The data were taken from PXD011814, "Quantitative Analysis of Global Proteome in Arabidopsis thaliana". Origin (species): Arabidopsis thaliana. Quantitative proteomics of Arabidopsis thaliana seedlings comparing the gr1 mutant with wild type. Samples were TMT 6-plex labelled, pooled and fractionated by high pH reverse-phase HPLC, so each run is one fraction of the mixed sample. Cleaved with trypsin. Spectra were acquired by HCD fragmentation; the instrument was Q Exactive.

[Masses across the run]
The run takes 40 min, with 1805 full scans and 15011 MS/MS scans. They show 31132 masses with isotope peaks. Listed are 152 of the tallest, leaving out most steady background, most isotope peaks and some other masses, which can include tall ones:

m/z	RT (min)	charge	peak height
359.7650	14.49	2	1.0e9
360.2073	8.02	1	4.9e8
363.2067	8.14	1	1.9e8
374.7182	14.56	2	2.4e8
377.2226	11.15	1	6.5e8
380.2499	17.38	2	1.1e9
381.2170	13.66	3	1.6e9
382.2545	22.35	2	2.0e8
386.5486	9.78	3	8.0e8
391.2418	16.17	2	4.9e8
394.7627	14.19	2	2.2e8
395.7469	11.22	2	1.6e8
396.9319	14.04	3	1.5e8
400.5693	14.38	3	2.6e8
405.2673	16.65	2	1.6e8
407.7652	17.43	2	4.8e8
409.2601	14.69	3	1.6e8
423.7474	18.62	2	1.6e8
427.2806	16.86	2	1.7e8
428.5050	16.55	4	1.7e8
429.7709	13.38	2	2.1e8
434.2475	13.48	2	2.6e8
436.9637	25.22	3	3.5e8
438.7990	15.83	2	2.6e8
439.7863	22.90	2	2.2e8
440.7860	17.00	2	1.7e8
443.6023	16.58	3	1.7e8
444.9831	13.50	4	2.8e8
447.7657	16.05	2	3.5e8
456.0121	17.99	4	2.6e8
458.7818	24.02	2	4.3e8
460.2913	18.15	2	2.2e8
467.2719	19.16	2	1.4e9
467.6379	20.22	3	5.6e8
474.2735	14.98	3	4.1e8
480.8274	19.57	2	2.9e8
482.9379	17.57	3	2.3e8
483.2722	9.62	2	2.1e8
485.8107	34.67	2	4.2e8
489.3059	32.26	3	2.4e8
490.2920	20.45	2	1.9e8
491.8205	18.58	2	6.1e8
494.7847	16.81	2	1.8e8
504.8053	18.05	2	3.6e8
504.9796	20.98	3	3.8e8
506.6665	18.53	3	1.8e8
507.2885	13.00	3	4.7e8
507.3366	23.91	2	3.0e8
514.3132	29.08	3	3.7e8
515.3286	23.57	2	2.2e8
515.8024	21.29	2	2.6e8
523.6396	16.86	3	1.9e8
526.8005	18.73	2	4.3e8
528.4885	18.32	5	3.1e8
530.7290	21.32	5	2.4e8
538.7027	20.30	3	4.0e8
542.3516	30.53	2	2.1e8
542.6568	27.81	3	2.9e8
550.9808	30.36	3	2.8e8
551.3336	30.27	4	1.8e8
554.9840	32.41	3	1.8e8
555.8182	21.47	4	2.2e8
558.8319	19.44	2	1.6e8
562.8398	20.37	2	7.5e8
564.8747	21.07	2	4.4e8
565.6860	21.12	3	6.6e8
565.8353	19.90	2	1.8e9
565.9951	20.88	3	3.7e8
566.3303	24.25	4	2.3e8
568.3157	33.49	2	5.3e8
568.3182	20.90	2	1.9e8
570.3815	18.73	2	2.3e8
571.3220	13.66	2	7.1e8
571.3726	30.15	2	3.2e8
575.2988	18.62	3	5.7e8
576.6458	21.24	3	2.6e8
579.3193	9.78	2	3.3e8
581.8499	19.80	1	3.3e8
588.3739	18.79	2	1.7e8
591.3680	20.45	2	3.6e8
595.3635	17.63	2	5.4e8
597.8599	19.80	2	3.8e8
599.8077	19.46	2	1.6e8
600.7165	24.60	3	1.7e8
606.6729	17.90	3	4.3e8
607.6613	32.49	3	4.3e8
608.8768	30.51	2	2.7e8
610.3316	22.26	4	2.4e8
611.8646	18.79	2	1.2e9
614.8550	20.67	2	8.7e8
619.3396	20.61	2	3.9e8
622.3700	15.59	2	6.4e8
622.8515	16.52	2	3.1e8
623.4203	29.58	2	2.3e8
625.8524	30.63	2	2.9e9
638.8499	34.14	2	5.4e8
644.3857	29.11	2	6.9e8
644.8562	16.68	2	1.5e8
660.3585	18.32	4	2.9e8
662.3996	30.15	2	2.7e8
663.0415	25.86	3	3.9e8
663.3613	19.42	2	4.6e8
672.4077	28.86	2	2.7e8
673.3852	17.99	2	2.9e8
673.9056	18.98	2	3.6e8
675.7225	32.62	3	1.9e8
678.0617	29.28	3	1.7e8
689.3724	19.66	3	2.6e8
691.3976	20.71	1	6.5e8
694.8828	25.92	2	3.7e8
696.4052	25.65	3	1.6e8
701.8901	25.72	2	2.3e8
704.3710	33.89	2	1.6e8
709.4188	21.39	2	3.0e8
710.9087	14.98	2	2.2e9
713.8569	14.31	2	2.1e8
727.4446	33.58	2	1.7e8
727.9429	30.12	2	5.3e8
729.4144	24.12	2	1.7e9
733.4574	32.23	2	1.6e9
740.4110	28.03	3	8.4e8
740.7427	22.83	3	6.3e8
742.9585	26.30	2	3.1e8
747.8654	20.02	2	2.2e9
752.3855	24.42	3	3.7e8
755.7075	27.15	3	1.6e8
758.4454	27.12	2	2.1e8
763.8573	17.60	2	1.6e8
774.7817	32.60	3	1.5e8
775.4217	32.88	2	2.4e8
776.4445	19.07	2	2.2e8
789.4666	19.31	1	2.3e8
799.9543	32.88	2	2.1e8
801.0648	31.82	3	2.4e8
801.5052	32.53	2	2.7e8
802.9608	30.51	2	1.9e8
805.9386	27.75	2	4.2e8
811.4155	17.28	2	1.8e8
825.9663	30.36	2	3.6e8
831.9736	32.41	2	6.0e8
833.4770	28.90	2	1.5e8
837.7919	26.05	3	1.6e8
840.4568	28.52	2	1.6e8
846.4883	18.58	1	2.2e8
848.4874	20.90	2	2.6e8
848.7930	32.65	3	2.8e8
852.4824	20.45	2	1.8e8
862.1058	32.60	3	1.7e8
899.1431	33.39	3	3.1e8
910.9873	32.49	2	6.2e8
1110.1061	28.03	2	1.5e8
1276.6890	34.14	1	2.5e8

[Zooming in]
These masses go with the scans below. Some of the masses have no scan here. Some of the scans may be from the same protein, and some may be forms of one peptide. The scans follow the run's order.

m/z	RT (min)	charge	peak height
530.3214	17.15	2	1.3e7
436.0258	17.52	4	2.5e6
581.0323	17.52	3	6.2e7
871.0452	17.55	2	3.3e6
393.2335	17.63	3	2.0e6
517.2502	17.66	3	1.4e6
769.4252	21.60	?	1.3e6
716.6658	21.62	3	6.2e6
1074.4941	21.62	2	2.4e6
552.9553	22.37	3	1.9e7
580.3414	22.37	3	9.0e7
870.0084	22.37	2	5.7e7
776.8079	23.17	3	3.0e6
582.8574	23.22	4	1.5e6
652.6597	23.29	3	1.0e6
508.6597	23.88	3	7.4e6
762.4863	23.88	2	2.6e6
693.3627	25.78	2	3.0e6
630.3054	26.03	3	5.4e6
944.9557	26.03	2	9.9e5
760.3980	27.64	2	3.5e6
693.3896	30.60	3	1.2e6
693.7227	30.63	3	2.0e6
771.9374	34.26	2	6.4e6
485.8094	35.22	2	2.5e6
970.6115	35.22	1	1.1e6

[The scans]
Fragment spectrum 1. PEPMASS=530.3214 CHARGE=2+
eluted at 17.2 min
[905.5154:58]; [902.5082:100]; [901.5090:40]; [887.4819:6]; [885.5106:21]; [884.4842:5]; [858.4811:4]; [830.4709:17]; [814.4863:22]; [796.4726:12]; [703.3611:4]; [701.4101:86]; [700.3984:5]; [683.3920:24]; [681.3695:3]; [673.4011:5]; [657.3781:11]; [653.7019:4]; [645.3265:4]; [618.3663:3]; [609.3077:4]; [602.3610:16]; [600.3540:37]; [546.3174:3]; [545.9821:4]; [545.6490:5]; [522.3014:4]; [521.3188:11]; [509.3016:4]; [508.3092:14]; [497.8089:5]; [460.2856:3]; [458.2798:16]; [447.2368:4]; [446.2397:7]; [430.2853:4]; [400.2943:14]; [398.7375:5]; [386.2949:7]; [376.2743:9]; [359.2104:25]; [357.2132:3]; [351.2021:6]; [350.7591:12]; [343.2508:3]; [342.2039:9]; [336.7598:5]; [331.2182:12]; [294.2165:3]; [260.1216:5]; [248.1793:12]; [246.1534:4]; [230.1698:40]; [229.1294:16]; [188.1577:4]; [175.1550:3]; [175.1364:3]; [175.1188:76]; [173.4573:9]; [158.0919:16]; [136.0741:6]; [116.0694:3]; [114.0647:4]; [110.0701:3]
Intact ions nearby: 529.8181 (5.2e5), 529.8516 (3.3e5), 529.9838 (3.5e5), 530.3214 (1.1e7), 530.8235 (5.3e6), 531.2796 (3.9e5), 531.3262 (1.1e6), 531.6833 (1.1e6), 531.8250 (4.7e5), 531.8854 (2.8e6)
Assignment: [+229.1629]-EVAATLAR
Confidence: strong, 95%
Protein: Prohibitin-4, mitochondrial (PHB4, Q9LK25)
Peak identities:
175.12: y1+
246.15: y2+
460.29: y4+
602.36: y6+
359.21: b1+
458.28: b2+
600.35: b4+
701.41: b5+
814.49: b6+
885.51: b7+
158.09: y1-NH3+
229.13: y2-NH3+
683.39: b5-H2O+
796.47: b6-H2O+
331.22: a1+
430.29: a2+
521.32: precursor-H2O++
357.21: int AATL
230.17: tag ion

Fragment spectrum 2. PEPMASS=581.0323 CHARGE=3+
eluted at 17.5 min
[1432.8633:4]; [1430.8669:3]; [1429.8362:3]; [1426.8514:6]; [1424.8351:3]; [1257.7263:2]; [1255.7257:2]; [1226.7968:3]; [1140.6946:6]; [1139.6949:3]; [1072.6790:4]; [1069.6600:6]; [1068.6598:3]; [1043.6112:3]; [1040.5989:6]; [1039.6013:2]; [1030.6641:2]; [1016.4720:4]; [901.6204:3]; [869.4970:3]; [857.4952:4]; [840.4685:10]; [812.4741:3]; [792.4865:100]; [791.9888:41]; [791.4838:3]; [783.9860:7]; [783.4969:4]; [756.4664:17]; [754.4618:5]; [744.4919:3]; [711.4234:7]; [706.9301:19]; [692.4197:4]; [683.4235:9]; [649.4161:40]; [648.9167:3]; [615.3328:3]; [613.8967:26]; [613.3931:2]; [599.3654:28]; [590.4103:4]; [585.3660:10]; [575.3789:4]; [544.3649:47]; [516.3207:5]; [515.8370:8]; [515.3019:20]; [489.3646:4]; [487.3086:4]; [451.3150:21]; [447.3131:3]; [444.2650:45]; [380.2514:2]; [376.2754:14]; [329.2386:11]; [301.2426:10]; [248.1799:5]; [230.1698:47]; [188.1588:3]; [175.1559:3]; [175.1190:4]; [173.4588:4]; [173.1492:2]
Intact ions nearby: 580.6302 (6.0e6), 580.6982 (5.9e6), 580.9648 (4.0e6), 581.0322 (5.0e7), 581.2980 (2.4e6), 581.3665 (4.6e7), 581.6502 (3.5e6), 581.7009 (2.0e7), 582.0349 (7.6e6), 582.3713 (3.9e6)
Assignment: [+229.1629]-VDAPVEK[+229.1629]PAK[+229.1629]
Confidence: very strong, 99%
Protein: Large ribosomal subunit protein eL6z (RPL6A, Q9FZ76)
Peak identities:
376.28: y1+
447.31: y2+
544.36: y3+
901.62: y4+
451.32: y4++
1030.66: y5+
515.84: y5++
1226.80: y7+
613.90: y7++
649.42: y8++
706.93: y9++
329.24: b1+
444.27: b2+
515.30: b3+
711.42: b5+
840.47: b6+
599.37: b7++
301.24: a1+
487.31: a3+
683.42: a5+
812.47: a6+
230.17: tag ion

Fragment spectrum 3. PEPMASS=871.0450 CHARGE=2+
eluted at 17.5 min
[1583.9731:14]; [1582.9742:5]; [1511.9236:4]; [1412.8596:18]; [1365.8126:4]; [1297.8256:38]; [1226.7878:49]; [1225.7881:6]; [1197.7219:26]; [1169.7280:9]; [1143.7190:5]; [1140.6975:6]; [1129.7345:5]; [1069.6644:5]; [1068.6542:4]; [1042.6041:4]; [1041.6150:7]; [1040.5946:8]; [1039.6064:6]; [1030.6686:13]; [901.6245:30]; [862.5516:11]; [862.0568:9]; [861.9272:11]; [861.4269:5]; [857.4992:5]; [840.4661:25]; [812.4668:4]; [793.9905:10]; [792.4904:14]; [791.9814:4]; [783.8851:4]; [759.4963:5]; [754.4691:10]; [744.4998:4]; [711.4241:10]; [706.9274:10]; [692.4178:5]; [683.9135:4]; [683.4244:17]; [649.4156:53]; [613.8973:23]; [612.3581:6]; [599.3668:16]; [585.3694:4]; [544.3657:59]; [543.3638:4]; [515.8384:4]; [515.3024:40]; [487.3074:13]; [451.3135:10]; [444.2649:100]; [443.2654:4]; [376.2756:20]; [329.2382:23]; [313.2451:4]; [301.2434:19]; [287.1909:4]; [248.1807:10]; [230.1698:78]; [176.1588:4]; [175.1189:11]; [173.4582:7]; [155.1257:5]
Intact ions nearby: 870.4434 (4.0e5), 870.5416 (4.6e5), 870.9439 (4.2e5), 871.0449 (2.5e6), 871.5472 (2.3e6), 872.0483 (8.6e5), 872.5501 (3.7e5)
The same neutral mass as scan 2, in a different charge state and at about the same time. The peaks in common include scan 2's y3+, y4+, y5+, y5++, y7+, y7++, y8++ and y9++.
Assignment: [+229.1629]-VDAPVEK[+229.1629]PAK[+229.1629]
Confidence: very strong, 99%
Protein: Large ribosomal subunit protein eL6z (RPL6A, Q9FZ76)
Peak identities:
376.28: y1+
544.37: y3+
901.62: y4+
1030.67: y5+
515.84: y5++
1129.73: y6+
1226.79: y7+
613.90: y7++
1297.83: y8+
649.42: y8++
1412.86: y9+
706.93: y9++
329.24: b1+
444.26: b2+
515.30: b3+
612.36: b4+
711.42: b5+
840.47: b6+
1197.72: b7+
599.37: b7++
1365.81: b9+
301.24: a1+
487.31: a3+
683.42: a5+
812.47: a6+
1169.73: a7+
230.17: tag ion

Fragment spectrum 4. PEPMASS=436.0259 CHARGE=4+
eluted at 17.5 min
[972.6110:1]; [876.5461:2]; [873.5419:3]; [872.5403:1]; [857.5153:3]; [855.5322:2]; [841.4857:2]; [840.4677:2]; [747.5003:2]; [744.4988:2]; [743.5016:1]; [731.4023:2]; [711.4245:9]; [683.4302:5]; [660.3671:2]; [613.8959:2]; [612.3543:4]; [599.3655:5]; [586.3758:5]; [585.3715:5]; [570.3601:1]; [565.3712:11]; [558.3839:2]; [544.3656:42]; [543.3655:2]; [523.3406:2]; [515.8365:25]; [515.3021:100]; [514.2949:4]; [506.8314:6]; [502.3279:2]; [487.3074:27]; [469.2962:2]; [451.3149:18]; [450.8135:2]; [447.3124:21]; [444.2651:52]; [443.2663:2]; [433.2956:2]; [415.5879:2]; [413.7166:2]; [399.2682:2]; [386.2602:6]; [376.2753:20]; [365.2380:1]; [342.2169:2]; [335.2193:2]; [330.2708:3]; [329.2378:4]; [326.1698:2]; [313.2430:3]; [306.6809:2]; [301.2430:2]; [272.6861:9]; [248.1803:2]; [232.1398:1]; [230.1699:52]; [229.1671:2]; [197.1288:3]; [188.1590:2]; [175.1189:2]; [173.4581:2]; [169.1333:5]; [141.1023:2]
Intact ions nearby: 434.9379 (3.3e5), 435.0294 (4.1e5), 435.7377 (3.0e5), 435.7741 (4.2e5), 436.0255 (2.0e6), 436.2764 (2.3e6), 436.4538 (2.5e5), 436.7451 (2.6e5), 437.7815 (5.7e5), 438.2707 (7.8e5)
The same neutral mass as scan 2, in a different charge state and at about the same time. Shared peaks include scan 2's b6+, b7++, y1+, y2+, y3+, y4++, y5++ and y7++.
Assignment: [+229.1629]-VDAPVEK[+229.1629]PAK[+229.1629]
Confidence: very strong, 99%
Protein: Large ribosomal subunit protein eL6z (RPL6A, Q9FZ76)
Peak identities:
376.28: y1+
447.31: y2+
544.37: y3+
272.69: y3++
451.31: y4++
515.84: y5++
565.37: y6++
613.90: y7++
329.24: b1+
444.27: b2+
515.30: b3+
612.35: b4+
711.42: b5+
840.47: b6+
599.37: b7++
506.83: y5-H2O++
301.24: a1+
487.31: a3+
683.43: a5+
169.13: int PV-CO
197.13: int PV
326.17: int PVE
586.38: int VEK[+229.1629]
230.17: tag ion

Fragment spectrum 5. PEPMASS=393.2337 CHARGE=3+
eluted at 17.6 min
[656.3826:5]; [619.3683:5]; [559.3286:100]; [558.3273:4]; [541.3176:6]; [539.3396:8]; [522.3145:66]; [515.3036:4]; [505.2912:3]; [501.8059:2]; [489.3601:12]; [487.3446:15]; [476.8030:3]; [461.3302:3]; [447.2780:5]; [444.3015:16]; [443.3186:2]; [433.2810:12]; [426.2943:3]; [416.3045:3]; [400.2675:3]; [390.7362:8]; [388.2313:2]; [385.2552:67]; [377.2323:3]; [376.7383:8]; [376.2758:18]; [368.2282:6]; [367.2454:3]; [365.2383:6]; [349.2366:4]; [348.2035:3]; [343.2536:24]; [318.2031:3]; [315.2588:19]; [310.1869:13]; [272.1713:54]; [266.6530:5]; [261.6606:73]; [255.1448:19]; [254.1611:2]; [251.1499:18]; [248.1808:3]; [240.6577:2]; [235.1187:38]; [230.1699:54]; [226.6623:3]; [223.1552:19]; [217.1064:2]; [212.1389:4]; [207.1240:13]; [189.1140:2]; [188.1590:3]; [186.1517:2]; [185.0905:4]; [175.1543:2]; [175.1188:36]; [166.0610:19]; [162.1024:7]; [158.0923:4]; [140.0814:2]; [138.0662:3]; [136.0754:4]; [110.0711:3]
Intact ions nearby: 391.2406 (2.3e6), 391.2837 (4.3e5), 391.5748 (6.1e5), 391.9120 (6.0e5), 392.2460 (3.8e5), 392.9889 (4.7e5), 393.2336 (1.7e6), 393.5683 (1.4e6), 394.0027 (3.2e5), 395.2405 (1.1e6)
Assignment: [+229.1629]-ITDPHLPR
Confidence: very strong, 99%
Protein: Acyl-CoA hydrolase 2 (ACH2, F4HU51)
Peak identities:
175.12: y1+
272.17: y2+
385.26: y3+
522.31: y4+
261.66: y4++
619.37: y5+
310.19: y5++
343.25: b1+
444.30: b2+
559.33: b3+
656.38: b4+
158.09: y1-NH3+
254.16: y2-H2O+
255.14: y2-NH3+
367.25: y3-H2O+
368.23: y3-NH3+
505.29: y4-NH3+
426.29: b2-H2O+
541.32: b3-H2O+
315.26: a1+
416.30: a2+
207.12: int PH-CO
223.16: int HL-CO
235.12: int PH
251.15: int HL
348.20: int PHL
110.07: immonium H
230.17: tag ion

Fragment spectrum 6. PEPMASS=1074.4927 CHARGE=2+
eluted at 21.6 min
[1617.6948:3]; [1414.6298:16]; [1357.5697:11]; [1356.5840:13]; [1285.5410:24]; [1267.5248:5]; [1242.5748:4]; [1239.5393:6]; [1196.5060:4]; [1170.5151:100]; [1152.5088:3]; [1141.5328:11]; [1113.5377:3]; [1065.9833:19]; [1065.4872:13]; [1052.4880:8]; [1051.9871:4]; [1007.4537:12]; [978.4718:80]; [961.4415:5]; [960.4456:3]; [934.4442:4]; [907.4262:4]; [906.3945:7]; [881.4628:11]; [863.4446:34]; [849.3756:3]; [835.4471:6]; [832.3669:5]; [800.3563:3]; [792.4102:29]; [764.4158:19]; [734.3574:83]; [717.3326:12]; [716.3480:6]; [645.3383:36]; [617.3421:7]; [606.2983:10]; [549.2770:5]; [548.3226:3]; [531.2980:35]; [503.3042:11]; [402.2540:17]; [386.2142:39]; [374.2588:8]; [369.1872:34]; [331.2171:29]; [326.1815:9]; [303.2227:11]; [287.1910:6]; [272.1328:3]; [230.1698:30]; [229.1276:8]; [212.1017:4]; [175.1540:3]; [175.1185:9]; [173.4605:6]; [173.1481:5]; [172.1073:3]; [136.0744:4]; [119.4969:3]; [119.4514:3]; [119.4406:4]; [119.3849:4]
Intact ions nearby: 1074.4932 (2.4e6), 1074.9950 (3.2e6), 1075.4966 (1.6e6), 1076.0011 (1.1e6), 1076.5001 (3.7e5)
Assignment: [+229.1629]-TAENFAN[+0.9840]YTGDQGYPGGR
Confidence: very strong, 99%
Protein: Chlorophyll a-b binding protein, chloroplastic (AN1_LOCUS1714, A0A654EA44)
Peak identities:
175.12: y1+
386.21: y4+
549.28: y5+
606.30: y6+
734.36: y7+
849.38: y8+
1007.45: y10+
1170.52: y11+
1285.54: y12+
1356.58: y13+
1617.69: y15+
331.22: b1+
402.25: b2+
531.30: b3+
645.34: b4+
792.41: b5+
863.44: b6+
978.47: b7+
1141.53: b8+
1242.57: b9+
1414.63: b11+
272.13: y3-NH3+
369.19: y4-NH3+
717.33: y7-NH3+
1152.51: y11-H2O+
1267.52: y12-H2O+
961.44: b7-NH3+
303.22: a1+
374.26: a2+
503.30: a3+
617.34: a4+
764.42: a5+
835.45: a6+
1113.54: a8+
1065.49: precursor-H2O++
1065.98: precursor-NH3++
212.10: int PGG
136.07: immonium Y
230.17: tag ion

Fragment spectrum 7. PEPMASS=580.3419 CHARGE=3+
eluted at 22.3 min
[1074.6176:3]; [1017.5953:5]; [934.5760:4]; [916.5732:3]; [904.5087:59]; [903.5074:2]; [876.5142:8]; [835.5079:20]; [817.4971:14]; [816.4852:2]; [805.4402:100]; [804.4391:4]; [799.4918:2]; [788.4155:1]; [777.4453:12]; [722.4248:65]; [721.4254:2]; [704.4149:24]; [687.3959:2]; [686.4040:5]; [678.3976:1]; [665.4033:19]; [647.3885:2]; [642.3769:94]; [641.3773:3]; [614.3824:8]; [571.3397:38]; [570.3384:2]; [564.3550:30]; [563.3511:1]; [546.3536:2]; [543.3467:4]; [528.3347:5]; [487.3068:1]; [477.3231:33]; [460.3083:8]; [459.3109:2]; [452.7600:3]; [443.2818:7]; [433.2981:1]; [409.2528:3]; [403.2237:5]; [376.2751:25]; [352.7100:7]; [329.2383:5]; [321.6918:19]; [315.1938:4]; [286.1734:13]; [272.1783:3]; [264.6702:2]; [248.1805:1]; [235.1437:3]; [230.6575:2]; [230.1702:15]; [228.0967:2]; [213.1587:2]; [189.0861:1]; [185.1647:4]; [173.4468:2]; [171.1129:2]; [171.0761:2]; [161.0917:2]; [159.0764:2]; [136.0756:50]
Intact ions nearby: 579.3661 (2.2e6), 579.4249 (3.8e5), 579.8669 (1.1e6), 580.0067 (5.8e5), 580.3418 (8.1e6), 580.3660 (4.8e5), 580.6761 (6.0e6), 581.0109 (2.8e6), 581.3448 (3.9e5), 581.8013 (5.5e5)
Assignment: [+229.1629]-VNQAYVIGTSTK[+229.1629]
Confidence: very strong, 99%
Protein: Large ribosomal subunit protein eL6z (RPL6A, Q9FZ76) (or a close relative)
Peak identities:
376.28: y1+
477.32: y2+
564.36: y3+
665.40: y4+
722.42: y5+
835.51: y6+
934.58: y7+
329.24: b1+
443.28: b2+
571.34: b3+
642.38: b4+
805.44: b5+
904.51: b6+
1017.60: b7+
1074.62: b8+
459.31: y2-H2O+
647.39: y4-H2O+
704.41: y5-H2O+
352.71: y5-H2O++
817.50: y6-H2O+
409.25: y6-H2O++
916.57: y7-H2O+
788.42: b5-NH3+
543.35: a3+
614.38: a4+
777.45: a5+
876.51: a6+
159.08: int GT
161.09: int TS-CO
171.08: int TS-H2O
171.11: int IG
185.16: int VI-CO
189.09: int TS
213.16: int VI
136.08: immonium Y
230.17: tag ion

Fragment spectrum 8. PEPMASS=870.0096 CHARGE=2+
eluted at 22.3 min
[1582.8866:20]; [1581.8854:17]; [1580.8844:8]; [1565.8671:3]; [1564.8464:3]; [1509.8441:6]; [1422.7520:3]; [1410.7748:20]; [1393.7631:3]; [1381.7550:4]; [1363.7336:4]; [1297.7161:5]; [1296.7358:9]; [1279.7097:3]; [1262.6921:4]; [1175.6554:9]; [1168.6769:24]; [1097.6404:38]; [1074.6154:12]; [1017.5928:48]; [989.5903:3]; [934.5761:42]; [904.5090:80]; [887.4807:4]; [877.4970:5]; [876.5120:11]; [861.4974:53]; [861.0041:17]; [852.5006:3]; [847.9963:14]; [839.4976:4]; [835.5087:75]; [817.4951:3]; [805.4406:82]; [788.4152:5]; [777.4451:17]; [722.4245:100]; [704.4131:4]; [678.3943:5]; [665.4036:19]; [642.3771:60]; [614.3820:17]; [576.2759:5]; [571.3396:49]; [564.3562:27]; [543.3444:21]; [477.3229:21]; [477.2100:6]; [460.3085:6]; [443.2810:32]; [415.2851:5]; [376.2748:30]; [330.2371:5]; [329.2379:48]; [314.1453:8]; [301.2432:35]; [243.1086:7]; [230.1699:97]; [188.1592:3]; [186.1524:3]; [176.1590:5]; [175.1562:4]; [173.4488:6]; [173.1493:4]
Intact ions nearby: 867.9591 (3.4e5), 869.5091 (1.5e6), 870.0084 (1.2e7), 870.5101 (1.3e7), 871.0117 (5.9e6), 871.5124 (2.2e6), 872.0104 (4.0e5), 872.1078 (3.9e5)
The same neutral mass as scan 7, at another charge and at about the same time. The peaks in common include that scan's b8+, y1+, y2+, y3+, y4+, y5+, y6+ and y7+.
Assignment: [+229.1629]-VNQAYVIGTSTK[+229.1629]
Confidence: very strong, 99%
Protein: Large ribosomal subunit protein eL6z (RPL6A, Q9FZ76) (or a close relative)
Peak identities:
376.27: y1+
477.32: y2+
564.36: y3+
665.40: y4+
722.42: y5+
835.51: y6+
934.58: y7+
1097.64: y8+
1168.68: y9+
1296.74: y10+
1410.77: y11+
329.24: b1+
443.28: b2+
571.34: b3+
642.38: b4+
805.44: b5+
904.51: b6+
1017.59: b7+
1074.62: b8+
1175.66: b9+
1262.69: b10+
1363.73: b11+
704.41: y5-H2O+
817.50: y6-H2O+
1279.71: y10-NH3+
1393.76: y11-NH3+
788.42: b5-NH3+
887.48: b6-NH3+
301.24: a1+
415.29: a2+
543.34: a3+
614.38: a4+
777.45: a5+
876.51: a6+
861.00: precursor-H2O++
861.50: precursor-NH3++
243.11: int NQ
314.15: int NQA
477.21: int NQAY
230.17: tag ion

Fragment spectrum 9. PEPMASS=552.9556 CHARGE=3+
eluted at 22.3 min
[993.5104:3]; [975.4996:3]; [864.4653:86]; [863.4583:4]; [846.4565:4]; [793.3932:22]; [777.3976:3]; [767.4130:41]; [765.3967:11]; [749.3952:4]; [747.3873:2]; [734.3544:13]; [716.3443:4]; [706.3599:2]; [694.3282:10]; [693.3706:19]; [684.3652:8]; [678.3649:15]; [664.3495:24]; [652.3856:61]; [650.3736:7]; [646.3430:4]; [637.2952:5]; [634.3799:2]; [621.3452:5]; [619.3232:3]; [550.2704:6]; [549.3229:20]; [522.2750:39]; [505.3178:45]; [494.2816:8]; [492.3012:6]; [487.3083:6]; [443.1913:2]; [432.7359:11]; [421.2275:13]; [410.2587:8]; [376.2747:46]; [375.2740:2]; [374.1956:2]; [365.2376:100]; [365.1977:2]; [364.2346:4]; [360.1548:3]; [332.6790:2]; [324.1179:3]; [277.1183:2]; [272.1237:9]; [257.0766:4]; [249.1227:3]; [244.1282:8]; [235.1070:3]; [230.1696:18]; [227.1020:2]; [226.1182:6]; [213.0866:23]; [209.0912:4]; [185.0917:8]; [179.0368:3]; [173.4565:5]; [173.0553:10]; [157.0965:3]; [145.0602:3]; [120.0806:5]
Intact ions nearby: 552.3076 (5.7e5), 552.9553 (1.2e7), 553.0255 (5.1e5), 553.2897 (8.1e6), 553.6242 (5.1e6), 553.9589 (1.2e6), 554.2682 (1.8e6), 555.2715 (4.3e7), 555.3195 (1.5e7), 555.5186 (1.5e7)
Assignment: [+229.1629]-DGVYEPDFEK[+229.1629]
Confidence: very strong, 99%
Protein: Chlorophyll a-b binding protein, chloroplastic (AN1_LOCUS1714, A0A654EA44)
Peak identities:
376.27: y1+
505.32: y2+
652.39: y3+
767.41: y4+
864.47: y5+
432.74: y5++
993.51: y6+
664.35: b4+
793.39: b5+
487.31: y2-H2O+
634.38: y3-H2O+
749.40: y4-H2O+
846.46: y5-H2O+
975.50: y6-H2O+
619.32: y8-H2O++
646.34: b4-H2O+
765.40: a5+
157.10: int GV
185.09: int PD-CO
209.09: int EP-H2O
213.09: int PD
227.10: int EP
249.12: int FE-CO
277.12: int FE
360.15: int PDF
120.08: immonium F
230.17: tag ion

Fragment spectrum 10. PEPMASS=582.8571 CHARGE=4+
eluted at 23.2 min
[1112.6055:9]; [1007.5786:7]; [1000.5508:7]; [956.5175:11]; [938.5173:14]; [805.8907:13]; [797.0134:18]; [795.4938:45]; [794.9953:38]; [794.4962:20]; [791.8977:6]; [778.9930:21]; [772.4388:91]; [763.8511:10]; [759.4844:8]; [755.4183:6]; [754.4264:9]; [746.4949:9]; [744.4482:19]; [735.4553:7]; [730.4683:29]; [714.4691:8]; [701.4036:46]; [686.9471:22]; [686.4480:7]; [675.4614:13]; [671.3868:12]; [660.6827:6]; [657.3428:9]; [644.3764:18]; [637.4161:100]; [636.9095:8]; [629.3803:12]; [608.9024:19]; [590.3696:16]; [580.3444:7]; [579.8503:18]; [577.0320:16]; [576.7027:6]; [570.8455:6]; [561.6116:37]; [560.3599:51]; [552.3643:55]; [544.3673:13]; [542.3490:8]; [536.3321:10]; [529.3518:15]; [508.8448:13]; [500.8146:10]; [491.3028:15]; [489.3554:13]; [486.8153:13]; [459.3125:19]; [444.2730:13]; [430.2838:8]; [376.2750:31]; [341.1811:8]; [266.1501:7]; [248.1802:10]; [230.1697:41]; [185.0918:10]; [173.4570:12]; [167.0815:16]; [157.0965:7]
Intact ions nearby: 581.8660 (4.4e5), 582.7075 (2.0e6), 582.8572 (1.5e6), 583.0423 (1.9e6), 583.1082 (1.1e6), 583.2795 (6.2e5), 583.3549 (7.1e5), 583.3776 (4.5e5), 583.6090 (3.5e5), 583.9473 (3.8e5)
Assignment: [+229.1629]-VTVN[+0.9840]GAPSVGISVK[+229.1629]PSK[+229.1629]
Confidence: very strong, 99%
Protein: Subtilisin-like protease SBT1.8 (SBT1.8, Q9ZUF6)
Peak identities:
376.28: y1+
560.36: y3+
459.31: y4++
508.84: y5++
552.36: y6++
608.90: y7++
637.42: y8++
686.95: y9++
730.47: y10++
778.99: y11++
430.28: b2+
529.35: b3+
644.38: b4+
701.40: b5+
772.44: b6+
956.52: b8+
1112.61: b10+
542.35: y3-H2O+
754.43: b6-H2O+
755.42: b6-NH3+
938.52: b8-H2O+
744.45: a6+
157.10: int VG
167.08: int PS-H2O
185.09: int PS
341.18: int PSVG
544.37: int SVK[+229.1629]
230.17: tag ion

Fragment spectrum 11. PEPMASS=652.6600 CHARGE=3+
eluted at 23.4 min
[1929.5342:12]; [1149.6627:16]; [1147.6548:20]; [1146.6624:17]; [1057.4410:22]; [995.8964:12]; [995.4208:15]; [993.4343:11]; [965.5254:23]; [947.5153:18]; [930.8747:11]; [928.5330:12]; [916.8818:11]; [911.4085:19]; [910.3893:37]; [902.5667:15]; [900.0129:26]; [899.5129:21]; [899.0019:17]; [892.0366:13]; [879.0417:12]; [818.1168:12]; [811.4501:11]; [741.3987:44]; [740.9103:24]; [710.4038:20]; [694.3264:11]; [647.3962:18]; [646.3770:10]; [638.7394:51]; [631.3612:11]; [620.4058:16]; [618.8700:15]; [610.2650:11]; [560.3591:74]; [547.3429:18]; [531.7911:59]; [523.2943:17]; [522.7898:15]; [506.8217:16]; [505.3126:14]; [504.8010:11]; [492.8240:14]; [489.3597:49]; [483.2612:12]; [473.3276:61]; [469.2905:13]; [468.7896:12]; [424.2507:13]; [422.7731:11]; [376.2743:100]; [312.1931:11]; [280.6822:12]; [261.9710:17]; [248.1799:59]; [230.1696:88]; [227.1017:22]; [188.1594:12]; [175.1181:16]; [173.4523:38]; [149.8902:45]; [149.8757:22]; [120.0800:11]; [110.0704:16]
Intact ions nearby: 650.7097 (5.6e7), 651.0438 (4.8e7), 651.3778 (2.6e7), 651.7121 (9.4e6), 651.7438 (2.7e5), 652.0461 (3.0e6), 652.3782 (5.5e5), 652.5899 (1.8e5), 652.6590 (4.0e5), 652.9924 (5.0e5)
Assignment: [+229.1629]-SFDDTDM[+15.9949]PEIPSK[+229.1629]
Confidence: strong, 90%
Protein: Subtilisin-like protease SBT1.8 (SBT1.8, Q9ZUF6)
Peak identities:
376.27: y1+
560.36: y3+
280.68: y3++
694.33: b4+
910.39: b6+
1057.44: b7+
993.43: b7-CH4SO+
120.08: immonium F
230.17: tag ion

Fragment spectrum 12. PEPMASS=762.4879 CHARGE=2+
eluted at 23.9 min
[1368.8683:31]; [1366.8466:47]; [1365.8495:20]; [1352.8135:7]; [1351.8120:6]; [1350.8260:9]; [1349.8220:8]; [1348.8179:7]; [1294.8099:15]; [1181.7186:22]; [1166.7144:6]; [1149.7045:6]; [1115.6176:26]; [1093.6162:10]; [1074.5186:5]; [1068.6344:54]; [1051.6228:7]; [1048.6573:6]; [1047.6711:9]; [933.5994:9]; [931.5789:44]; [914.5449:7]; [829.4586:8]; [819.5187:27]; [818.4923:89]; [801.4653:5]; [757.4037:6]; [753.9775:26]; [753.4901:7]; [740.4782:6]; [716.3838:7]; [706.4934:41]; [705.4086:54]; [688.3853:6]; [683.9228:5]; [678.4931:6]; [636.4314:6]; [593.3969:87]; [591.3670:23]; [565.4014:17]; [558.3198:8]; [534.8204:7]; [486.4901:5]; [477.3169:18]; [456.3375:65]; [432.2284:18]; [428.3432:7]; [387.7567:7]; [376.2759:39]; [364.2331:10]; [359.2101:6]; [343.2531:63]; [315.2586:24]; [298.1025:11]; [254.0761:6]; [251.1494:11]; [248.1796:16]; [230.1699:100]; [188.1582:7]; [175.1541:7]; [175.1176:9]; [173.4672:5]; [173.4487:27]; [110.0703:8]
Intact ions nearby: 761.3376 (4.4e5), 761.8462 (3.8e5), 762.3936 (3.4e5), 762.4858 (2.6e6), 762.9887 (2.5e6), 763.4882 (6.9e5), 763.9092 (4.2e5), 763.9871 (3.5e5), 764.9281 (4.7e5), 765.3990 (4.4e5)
Assignment: [+229.1629]-LLHIINNTK[+229.1629]
Confidence: very strong, 99%
Protein: NAD(P)-binding Rossmann-fold superfamily protein (At4g20750, A0A1P8B7H4)
Peak identities:
376.28: y1+
477.32: y2+
591.37: y3+
705.41: y4+
818.49: y5+
931.58: y6+
1068.63: y7+
534.82: y7++
1181.72: y8+
343.25: b1+
456.34: b2+
593.40: b3+
933.60: b6+
688.39: y4-NH3+
801.47: y5-NH3+
914.54: y6-NH3+
315.26: a1+
428.34: a2+
565.40: a3+
753.49: precursor-H2O++
753.98: precursor-NH3++
251.15: int LH
364.23: int LHI
110.07: immonium H
230.17: tag ion

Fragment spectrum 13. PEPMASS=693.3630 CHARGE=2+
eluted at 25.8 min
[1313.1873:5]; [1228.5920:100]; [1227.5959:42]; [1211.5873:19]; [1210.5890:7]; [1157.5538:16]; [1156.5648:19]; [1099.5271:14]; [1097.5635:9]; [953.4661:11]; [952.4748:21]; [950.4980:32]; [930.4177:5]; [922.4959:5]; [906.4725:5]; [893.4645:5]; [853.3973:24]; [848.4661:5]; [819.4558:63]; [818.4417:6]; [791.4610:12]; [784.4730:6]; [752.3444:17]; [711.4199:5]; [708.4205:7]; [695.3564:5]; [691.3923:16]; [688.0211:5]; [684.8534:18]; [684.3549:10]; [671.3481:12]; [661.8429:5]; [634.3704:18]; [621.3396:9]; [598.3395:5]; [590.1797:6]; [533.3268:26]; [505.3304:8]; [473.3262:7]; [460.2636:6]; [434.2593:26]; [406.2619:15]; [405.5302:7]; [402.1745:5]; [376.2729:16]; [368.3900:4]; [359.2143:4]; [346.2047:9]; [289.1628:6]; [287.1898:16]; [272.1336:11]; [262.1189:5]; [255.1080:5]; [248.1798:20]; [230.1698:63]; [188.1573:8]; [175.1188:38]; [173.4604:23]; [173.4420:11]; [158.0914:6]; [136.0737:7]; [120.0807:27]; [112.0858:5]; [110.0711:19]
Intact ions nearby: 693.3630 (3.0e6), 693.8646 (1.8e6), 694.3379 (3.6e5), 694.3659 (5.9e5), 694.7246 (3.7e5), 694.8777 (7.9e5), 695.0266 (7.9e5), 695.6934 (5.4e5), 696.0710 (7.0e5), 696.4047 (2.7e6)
Assignment: [+229.1629]-GFVTGQMFNR
Confidence: very strong, 99%
Protein: Acyl-CoA hydrolase 2 (ACH2, F4HU51)
Peak identities:
175.12: y1+
289.16: y2+
752.34: y6+
853.40: y7+
952.47: y8+
1099.53: y9+
287.19: b1+
434.26: b2+
533.33: b3+
634.37: b4+
691.39: b5+
819.46: b6+
950.50: b7+
1097.56: b8+
1211.59: b9+
158.09: y1-NH3+
272.13: y2-NH3+
406.26: a2+
505.33: a3+
791.46: a6+
922.50: a7+
684.35: precursor-H2O++
684.85: precursor-NH3++
262.12: int FN
112.09: immonium R-NH3
120.08: immonium F
230.17: tag ion

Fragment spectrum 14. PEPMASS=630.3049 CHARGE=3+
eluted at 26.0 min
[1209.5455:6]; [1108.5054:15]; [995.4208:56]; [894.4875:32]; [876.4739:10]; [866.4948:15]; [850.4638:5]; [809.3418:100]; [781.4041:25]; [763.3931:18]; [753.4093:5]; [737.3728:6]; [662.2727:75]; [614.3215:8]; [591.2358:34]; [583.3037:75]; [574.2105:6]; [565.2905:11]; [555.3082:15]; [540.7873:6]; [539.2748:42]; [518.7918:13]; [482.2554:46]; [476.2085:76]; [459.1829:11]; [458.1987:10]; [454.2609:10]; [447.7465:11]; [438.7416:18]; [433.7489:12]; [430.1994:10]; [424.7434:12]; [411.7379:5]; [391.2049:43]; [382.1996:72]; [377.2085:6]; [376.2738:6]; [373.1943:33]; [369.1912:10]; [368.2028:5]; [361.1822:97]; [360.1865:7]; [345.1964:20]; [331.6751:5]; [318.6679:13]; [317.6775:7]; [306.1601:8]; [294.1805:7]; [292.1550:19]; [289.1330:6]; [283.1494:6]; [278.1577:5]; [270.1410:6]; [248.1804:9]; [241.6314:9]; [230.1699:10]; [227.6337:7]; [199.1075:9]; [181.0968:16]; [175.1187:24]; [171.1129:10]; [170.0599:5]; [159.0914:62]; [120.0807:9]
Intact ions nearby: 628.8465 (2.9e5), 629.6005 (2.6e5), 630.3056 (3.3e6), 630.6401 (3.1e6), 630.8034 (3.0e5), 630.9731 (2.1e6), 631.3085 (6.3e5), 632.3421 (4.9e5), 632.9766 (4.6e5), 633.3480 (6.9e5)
Assignment: [+229.1629]-DHTPTLWFADN[+0.9840]GER
Confidence: very strong, 99%
Protein: Eukaryotic translation initiation factor 3 subunit I (TIF3I1, Q38884)
Peak identities:
175.12: y1+
361.18: y3+
181.10: y3++
476.21: y4+
591.24: y5+
662.27: y6+
809.34: y7+
995.42: y8+
1108.51: y9+
1209.55: y10+
345.20: b1+
482.26: b2+
241.63: b2++
583.30: b3+
292.16: b3++
781.40: b5+
391.20: b5++
894.49: b6+
447.75: b6++
540.79: b7++
614.32: b8++
458.20: y4-H2O+
459.18: y4-NH3+
574.21: y5-NH3+
565.29: b3-H2O+
283.15: b3-H2O++
331.68: b4-H2O++
763.39: b5-H2O+
382.20: b5-H2O++
876.47: b6-H2O+
438.74: b6-H2O++
454.26: a2+
555.31: a3+
753.41: a5+
866.49: a6+
171.11: int TP-CO
199.11: int TP
120.08: immonium F
159.09: immonium W
230.17: tag ion

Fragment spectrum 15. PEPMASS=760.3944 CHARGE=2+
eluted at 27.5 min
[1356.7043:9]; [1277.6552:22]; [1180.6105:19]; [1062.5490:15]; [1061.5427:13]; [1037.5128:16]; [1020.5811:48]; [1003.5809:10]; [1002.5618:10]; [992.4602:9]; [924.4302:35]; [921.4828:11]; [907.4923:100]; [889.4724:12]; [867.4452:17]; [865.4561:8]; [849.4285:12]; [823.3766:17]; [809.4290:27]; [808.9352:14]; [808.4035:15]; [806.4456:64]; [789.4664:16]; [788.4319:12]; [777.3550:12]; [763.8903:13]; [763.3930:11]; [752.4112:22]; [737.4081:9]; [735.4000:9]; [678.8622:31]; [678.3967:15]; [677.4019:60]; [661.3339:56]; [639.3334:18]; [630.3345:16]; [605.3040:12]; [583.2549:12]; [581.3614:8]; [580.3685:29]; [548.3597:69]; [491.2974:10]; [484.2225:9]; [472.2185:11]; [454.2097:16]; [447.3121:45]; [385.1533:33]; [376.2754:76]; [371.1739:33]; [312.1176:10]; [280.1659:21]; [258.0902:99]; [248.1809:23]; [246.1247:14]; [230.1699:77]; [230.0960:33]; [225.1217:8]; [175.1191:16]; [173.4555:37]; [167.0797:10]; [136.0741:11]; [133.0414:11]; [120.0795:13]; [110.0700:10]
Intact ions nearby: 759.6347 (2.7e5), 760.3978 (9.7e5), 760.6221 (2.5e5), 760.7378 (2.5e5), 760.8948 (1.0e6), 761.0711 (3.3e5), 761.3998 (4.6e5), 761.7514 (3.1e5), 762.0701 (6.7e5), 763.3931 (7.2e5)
Assignment: [+42.0106]-SIPC[+57.0215]LTEETAK[+229.1629]
Confidence: very strong, 99%
Protein: La protein 1 (LA1, Q93ZV7)
Peak identities:
376.28: y1+
447.31: y2+
548.36: y3+
677.40: y4+
806.45: y5+
907.49: y6+
1020.58: y7+
1180.61: y8+
1277.66: y9+
639.33: y9++
788.43: y5-H2O+
1002.56: y7-H2O+
630.33: y9-H2O++
225.12: b2-H2O+
371.17: int IPC[+57.0215]
472.22: int PC[+57.0215]LT
133.04: immonium C(cam)
230.17: tag ion

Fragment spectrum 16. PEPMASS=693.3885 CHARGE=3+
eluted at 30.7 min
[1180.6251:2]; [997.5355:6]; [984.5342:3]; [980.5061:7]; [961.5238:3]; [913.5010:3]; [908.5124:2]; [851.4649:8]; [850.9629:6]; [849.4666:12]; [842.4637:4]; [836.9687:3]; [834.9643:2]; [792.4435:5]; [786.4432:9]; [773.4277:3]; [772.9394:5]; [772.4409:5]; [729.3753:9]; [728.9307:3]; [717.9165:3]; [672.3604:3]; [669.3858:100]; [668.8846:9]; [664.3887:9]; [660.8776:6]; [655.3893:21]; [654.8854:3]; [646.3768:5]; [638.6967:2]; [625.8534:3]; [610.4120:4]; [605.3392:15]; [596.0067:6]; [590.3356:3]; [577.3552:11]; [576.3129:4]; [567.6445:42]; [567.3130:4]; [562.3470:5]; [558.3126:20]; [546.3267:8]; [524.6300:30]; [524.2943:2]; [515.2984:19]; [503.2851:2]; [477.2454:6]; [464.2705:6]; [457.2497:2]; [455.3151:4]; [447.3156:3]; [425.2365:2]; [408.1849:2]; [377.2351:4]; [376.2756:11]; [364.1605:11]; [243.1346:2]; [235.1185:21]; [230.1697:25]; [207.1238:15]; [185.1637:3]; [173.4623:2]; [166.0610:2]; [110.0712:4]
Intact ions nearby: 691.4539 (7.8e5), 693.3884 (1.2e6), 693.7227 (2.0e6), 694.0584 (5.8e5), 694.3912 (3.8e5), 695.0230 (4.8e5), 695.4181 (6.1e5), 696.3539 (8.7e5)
Assignment: [+229.1629]-FSLSQGMK[+229.1629]PHELVF
Confidence: very strong, 99%
Protein: Large ribosomal subunit protein eL6z (RPL6A, Q9FZ76)
Peak identities:
851.46: y13++
377.24: b1+
464.27: b2+
577.36: b3+
664.39: b4+
792.44: b5+
849.47: b6+
980.51: b7+
669.39: b8++
717.92: b9++
786.44: b10++
850.96: b11++
646.38: b4-H2O+
660.88: b8-NH3++
364.16: int PHE
477.25: int PHEL
546.33: int GMK[+229.1629]
576.31: int PHELV
110.07: immonium H
230.17: tag ion

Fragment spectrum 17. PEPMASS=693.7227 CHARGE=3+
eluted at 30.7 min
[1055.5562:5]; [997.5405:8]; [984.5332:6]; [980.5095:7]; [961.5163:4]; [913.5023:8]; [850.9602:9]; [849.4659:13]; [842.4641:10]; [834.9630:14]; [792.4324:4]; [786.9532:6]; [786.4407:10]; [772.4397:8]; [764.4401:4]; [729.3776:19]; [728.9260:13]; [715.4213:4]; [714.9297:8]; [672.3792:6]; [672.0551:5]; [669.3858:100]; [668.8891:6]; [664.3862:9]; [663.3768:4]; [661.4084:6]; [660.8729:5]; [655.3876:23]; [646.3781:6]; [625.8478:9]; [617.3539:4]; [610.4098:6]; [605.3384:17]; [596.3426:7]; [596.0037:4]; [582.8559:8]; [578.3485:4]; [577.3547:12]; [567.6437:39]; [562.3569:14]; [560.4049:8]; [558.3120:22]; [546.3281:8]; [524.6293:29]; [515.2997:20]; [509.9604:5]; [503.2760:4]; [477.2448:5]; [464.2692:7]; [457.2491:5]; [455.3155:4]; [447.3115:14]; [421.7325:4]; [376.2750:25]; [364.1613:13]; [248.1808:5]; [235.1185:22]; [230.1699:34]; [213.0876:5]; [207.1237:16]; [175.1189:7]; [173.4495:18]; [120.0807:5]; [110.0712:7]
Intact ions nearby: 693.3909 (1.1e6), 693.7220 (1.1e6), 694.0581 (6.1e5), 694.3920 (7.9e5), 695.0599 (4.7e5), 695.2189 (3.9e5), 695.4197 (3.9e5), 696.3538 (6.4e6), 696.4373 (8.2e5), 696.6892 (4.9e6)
Assignment: [+229.1629]-FSLSQGMK[+229.1629]PHELVF as its M+1 isotope
Confidence: very strong, 99%
Protein: Large ribosomal subunit protein eL6z (RPL6A, Q9FZ76)
Peak identities:
464.27: b2+
577.35: b3+
664.39: b4+
849.47: b6+
980.51: b7+
669.39: b8++
786.44: b10++
850.96: b11++
646.38: b4-H2O+
660.87: b8-NH3++
364.16: int PHE
477.24: int PHEL
546.33: int GMK[+229.1629]
110.07: immonium H
120.08: immonium F
230.17: tag ion

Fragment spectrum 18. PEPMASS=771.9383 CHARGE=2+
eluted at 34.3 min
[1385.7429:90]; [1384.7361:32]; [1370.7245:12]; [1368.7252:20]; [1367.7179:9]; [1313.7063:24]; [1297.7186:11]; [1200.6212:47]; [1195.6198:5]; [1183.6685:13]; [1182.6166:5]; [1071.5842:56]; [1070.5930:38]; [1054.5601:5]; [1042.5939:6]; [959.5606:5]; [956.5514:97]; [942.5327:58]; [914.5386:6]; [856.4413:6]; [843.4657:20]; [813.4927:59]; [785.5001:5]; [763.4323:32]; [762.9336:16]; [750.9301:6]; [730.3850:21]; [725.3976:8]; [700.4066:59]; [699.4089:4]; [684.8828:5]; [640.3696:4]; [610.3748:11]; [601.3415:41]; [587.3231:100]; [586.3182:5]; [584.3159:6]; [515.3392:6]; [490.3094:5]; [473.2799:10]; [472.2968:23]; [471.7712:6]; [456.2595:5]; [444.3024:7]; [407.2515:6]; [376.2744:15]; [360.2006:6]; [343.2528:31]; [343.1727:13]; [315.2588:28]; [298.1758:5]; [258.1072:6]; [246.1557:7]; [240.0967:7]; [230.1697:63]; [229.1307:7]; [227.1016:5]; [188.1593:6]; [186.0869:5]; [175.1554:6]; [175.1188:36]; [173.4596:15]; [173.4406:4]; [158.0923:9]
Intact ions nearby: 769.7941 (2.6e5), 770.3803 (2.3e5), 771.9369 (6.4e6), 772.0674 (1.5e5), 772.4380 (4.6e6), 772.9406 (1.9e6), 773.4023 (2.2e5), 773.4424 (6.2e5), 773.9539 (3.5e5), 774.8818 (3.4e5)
Assignment: [+229.1629]-LEDLIEQLNAR
Confidence: very strong, 99%
Protein: La protein 1 (LA1, Q93ZV7)
Peak identities:
175.12: y1+
246.16: y2+
360.20: y3+
473.28: y4+
601.34: y5+
730.39: y6+
843.47: y7+
956.55: y8+
1071.58: y9+
1200.62: y10+
343.25: b1+
472.30: b2+
587.32: b3+
700.41: b4+
813.49: b5+
942.53: b6+
1070.59: b7+
1183.67: b8+
1297.72: b9+
158.09: y1-NH3+
229.13: y2-NH3+
343.17: y3-NH3+
456.26: y4-NH3+
584.32: y5-NH3+
1054.56: y9-NH3+
1182.62: y10-H2O+
315.26: a1+
444.30: a2+
785.50: a5+
914.54: a6+
1042.59: a7+
762.93: precursor-H2O++
186.09: int NA
240.10: int EQ-H2O
258.11: int EQ
230.17: tag ion

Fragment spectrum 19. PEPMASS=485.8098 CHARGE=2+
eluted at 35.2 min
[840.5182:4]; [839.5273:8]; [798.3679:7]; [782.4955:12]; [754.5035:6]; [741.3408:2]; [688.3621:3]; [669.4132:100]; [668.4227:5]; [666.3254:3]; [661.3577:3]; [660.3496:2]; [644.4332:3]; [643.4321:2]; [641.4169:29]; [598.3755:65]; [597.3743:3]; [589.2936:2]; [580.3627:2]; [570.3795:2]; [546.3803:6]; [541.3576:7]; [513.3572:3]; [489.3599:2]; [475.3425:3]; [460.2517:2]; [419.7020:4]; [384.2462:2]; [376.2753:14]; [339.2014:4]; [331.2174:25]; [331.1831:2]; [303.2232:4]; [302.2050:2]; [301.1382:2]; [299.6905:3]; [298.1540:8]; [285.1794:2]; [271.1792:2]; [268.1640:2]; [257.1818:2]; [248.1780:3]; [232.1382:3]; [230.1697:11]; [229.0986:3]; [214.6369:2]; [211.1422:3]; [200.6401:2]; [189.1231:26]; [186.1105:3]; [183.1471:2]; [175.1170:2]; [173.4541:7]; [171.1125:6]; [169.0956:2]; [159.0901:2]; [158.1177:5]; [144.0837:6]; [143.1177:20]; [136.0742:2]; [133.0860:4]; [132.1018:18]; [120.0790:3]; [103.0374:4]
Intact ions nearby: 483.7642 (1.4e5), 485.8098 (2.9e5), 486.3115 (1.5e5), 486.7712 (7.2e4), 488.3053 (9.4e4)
Assignment: [+229.1629]-TPLGALGL
Confidence: very strong, 99%
Protein: Chlorophyll a-b binding protein, chloroplastic (AN1_LOCUS1714, A0A654EA44)
Peak identities:
132.10: y1+
189.12: y2+
302.21: y3+
331.22: b1+
541.36: b3+
598.38: b4+
669.41: b5+
782.50: b6+
171.11: y2-H2O+
580.36: b4-H2O+
303.22: a1+
513.36: a3+
570.38: a4+
641.42: a5+
754.50: a6+
183.15: int PL-CO
211.14: int PL
268.16: int PLG
339.20: int PLGA
230.17: tag ion

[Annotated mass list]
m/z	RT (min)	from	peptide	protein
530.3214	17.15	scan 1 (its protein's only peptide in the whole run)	[+229.1629]-EVAATLAR	PHB4 (rests on one peptide)
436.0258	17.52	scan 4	[+229.1629]-VDAPVEK[+229.1629]PAK[+229.1629]	RPL6A
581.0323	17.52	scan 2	[+229.1629]-VDAPVEK[+229.1629]PAK[+229.1629]	RPL6A
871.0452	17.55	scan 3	[+229.1629]-VDAPVEK[+229.1629]PAK[+229.1629]	RPL6A
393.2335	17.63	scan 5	[+229.1629]-ITDPHLPR	ACH2
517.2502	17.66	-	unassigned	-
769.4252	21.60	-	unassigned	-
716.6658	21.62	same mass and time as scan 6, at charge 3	[+229.1629]-TAENFAN[+0.9840]YTGDQGYPGGR	Chlorophyll a-b binding protein, chloroplastic (A0A654EA44)
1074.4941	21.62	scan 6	[+229.1629]-TAENFAN[+0.9840]YTGDQGYPGGR	Chlorophyll a-b binding protein, chloroplastic (A0A654EA44)
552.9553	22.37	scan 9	[+229.1629]-DGVYEPDFEK[+229.1629]	Chlorophyll a-b binding protein, chloroplastic (A0A654EA44)
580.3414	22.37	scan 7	[+229.1629]-VNQAYVIGTSTK[+229.1629]	RPL6A (or a close relative)
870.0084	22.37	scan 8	[+229.1629]-VNQAYVIGTSTK[+229.1629]	RPL6A (or a close relative)
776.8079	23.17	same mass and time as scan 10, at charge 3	[+229.1629]-VTVN[+0.9840]GAPSVGISVK[+229.1629]PSK[+229.1629]	SBT1.8
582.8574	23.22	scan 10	[+229.1629]-VTVN[+0.9840]GAPSVGISVK[+229.1629]PSK[+229.1629]	SBT1.8
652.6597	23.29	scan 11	[+229.1629]-SFDDTDM[+15.9949]PEIPSK[+229.1629]	SBT1.8
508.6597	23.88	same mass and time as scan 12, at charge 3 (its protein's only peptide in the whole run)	[+229.1629]-LLHIINNTK[+229.1629]	NAD(P)-binding Rossmann-fold superfamily protein (A0A1P8B7H4) (rests on one peptide)
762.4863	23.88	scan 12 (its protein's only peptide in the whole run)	[+229.1629]-LLHIINNTK[+229.1629]	NAD(P)-binding Rossmann-fold superfamily protein (A0A1P8B7H4) (rests on one peptide)
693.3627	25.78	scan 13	[+229.1629]-GFVTGQMFNR	ACH2
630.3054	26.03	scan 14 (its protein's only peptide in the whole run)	[+229.1629]-DHTPTLWFADN[+0.9840]GER	TIF3I1 (rests on one peptide)
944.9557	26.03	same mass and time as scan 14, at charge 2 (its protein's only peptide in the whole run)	[+229.1629]-DHTPTLWFADN[+0.9840]GER	TIF3I1 (rests on one peptide)
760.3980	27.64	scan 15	[+42.0106]-SIPC[+57.0215]LTEETAK[+229.1629]	LA1
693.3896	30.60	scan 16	[+229.1629]-FSLSQGMK[+229.1629]PHELVF	RPL6A
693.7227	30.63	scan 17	[+229.1629]-FSLSQGMK[+229.1629]PHELVF as its M+1 isotope	RPL6A
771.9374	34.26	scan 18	[+229.1629]-LEDLIEQLNAR	LA1
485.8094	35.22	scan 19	[+229.1629]-TPLGALGL	Chlorophyll a-b binding protein, chloroplastic (A0A654EA44)
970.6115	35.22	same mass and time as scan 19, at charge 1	[+229.1629]-TPLGALGL	Chlorophyll a-b binding protein, chloroplastic (A0A654EA44)

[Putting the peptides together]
- Scans 2, 3, 4, 7, 8, 16 and 17: 3 peptides of Large ribosomal subunit protein eL6z (RPL6A, Q9FZ76). These scans cover residues 54-63, 134-145 and 220-233 of its 233 residues. 1 of the peptides could also come from a close relative.
- Scans 5 and 13: 2 peptides of Acyl-CoA hydrolase 2 (ACH2, F4HU51). These scans cover residues 268-275 and 390-399 of its 427 residues.
- Scans 6, 9 and 19: 3 peptides of Chlorophyll a-b binding protein, chloroplastic (AN1_LOCUS1714, A0A654EA44). These scans cover residues 181-198, 211-220 and 251-258 of its 258 residues.
- Scans 10 and 11: 2 peptides of Subtilisin-like protease SBT1.8 (SBT1.8, Q9ZUF6). These scans cover residues 143-155 and 685-701 of its 754 residues.
- Scans 15 and 18: 2 peptides of La protein 1 (LA1, Q93ZV7). These scans cover residues 2-12 and 106-116 of its 433 residues.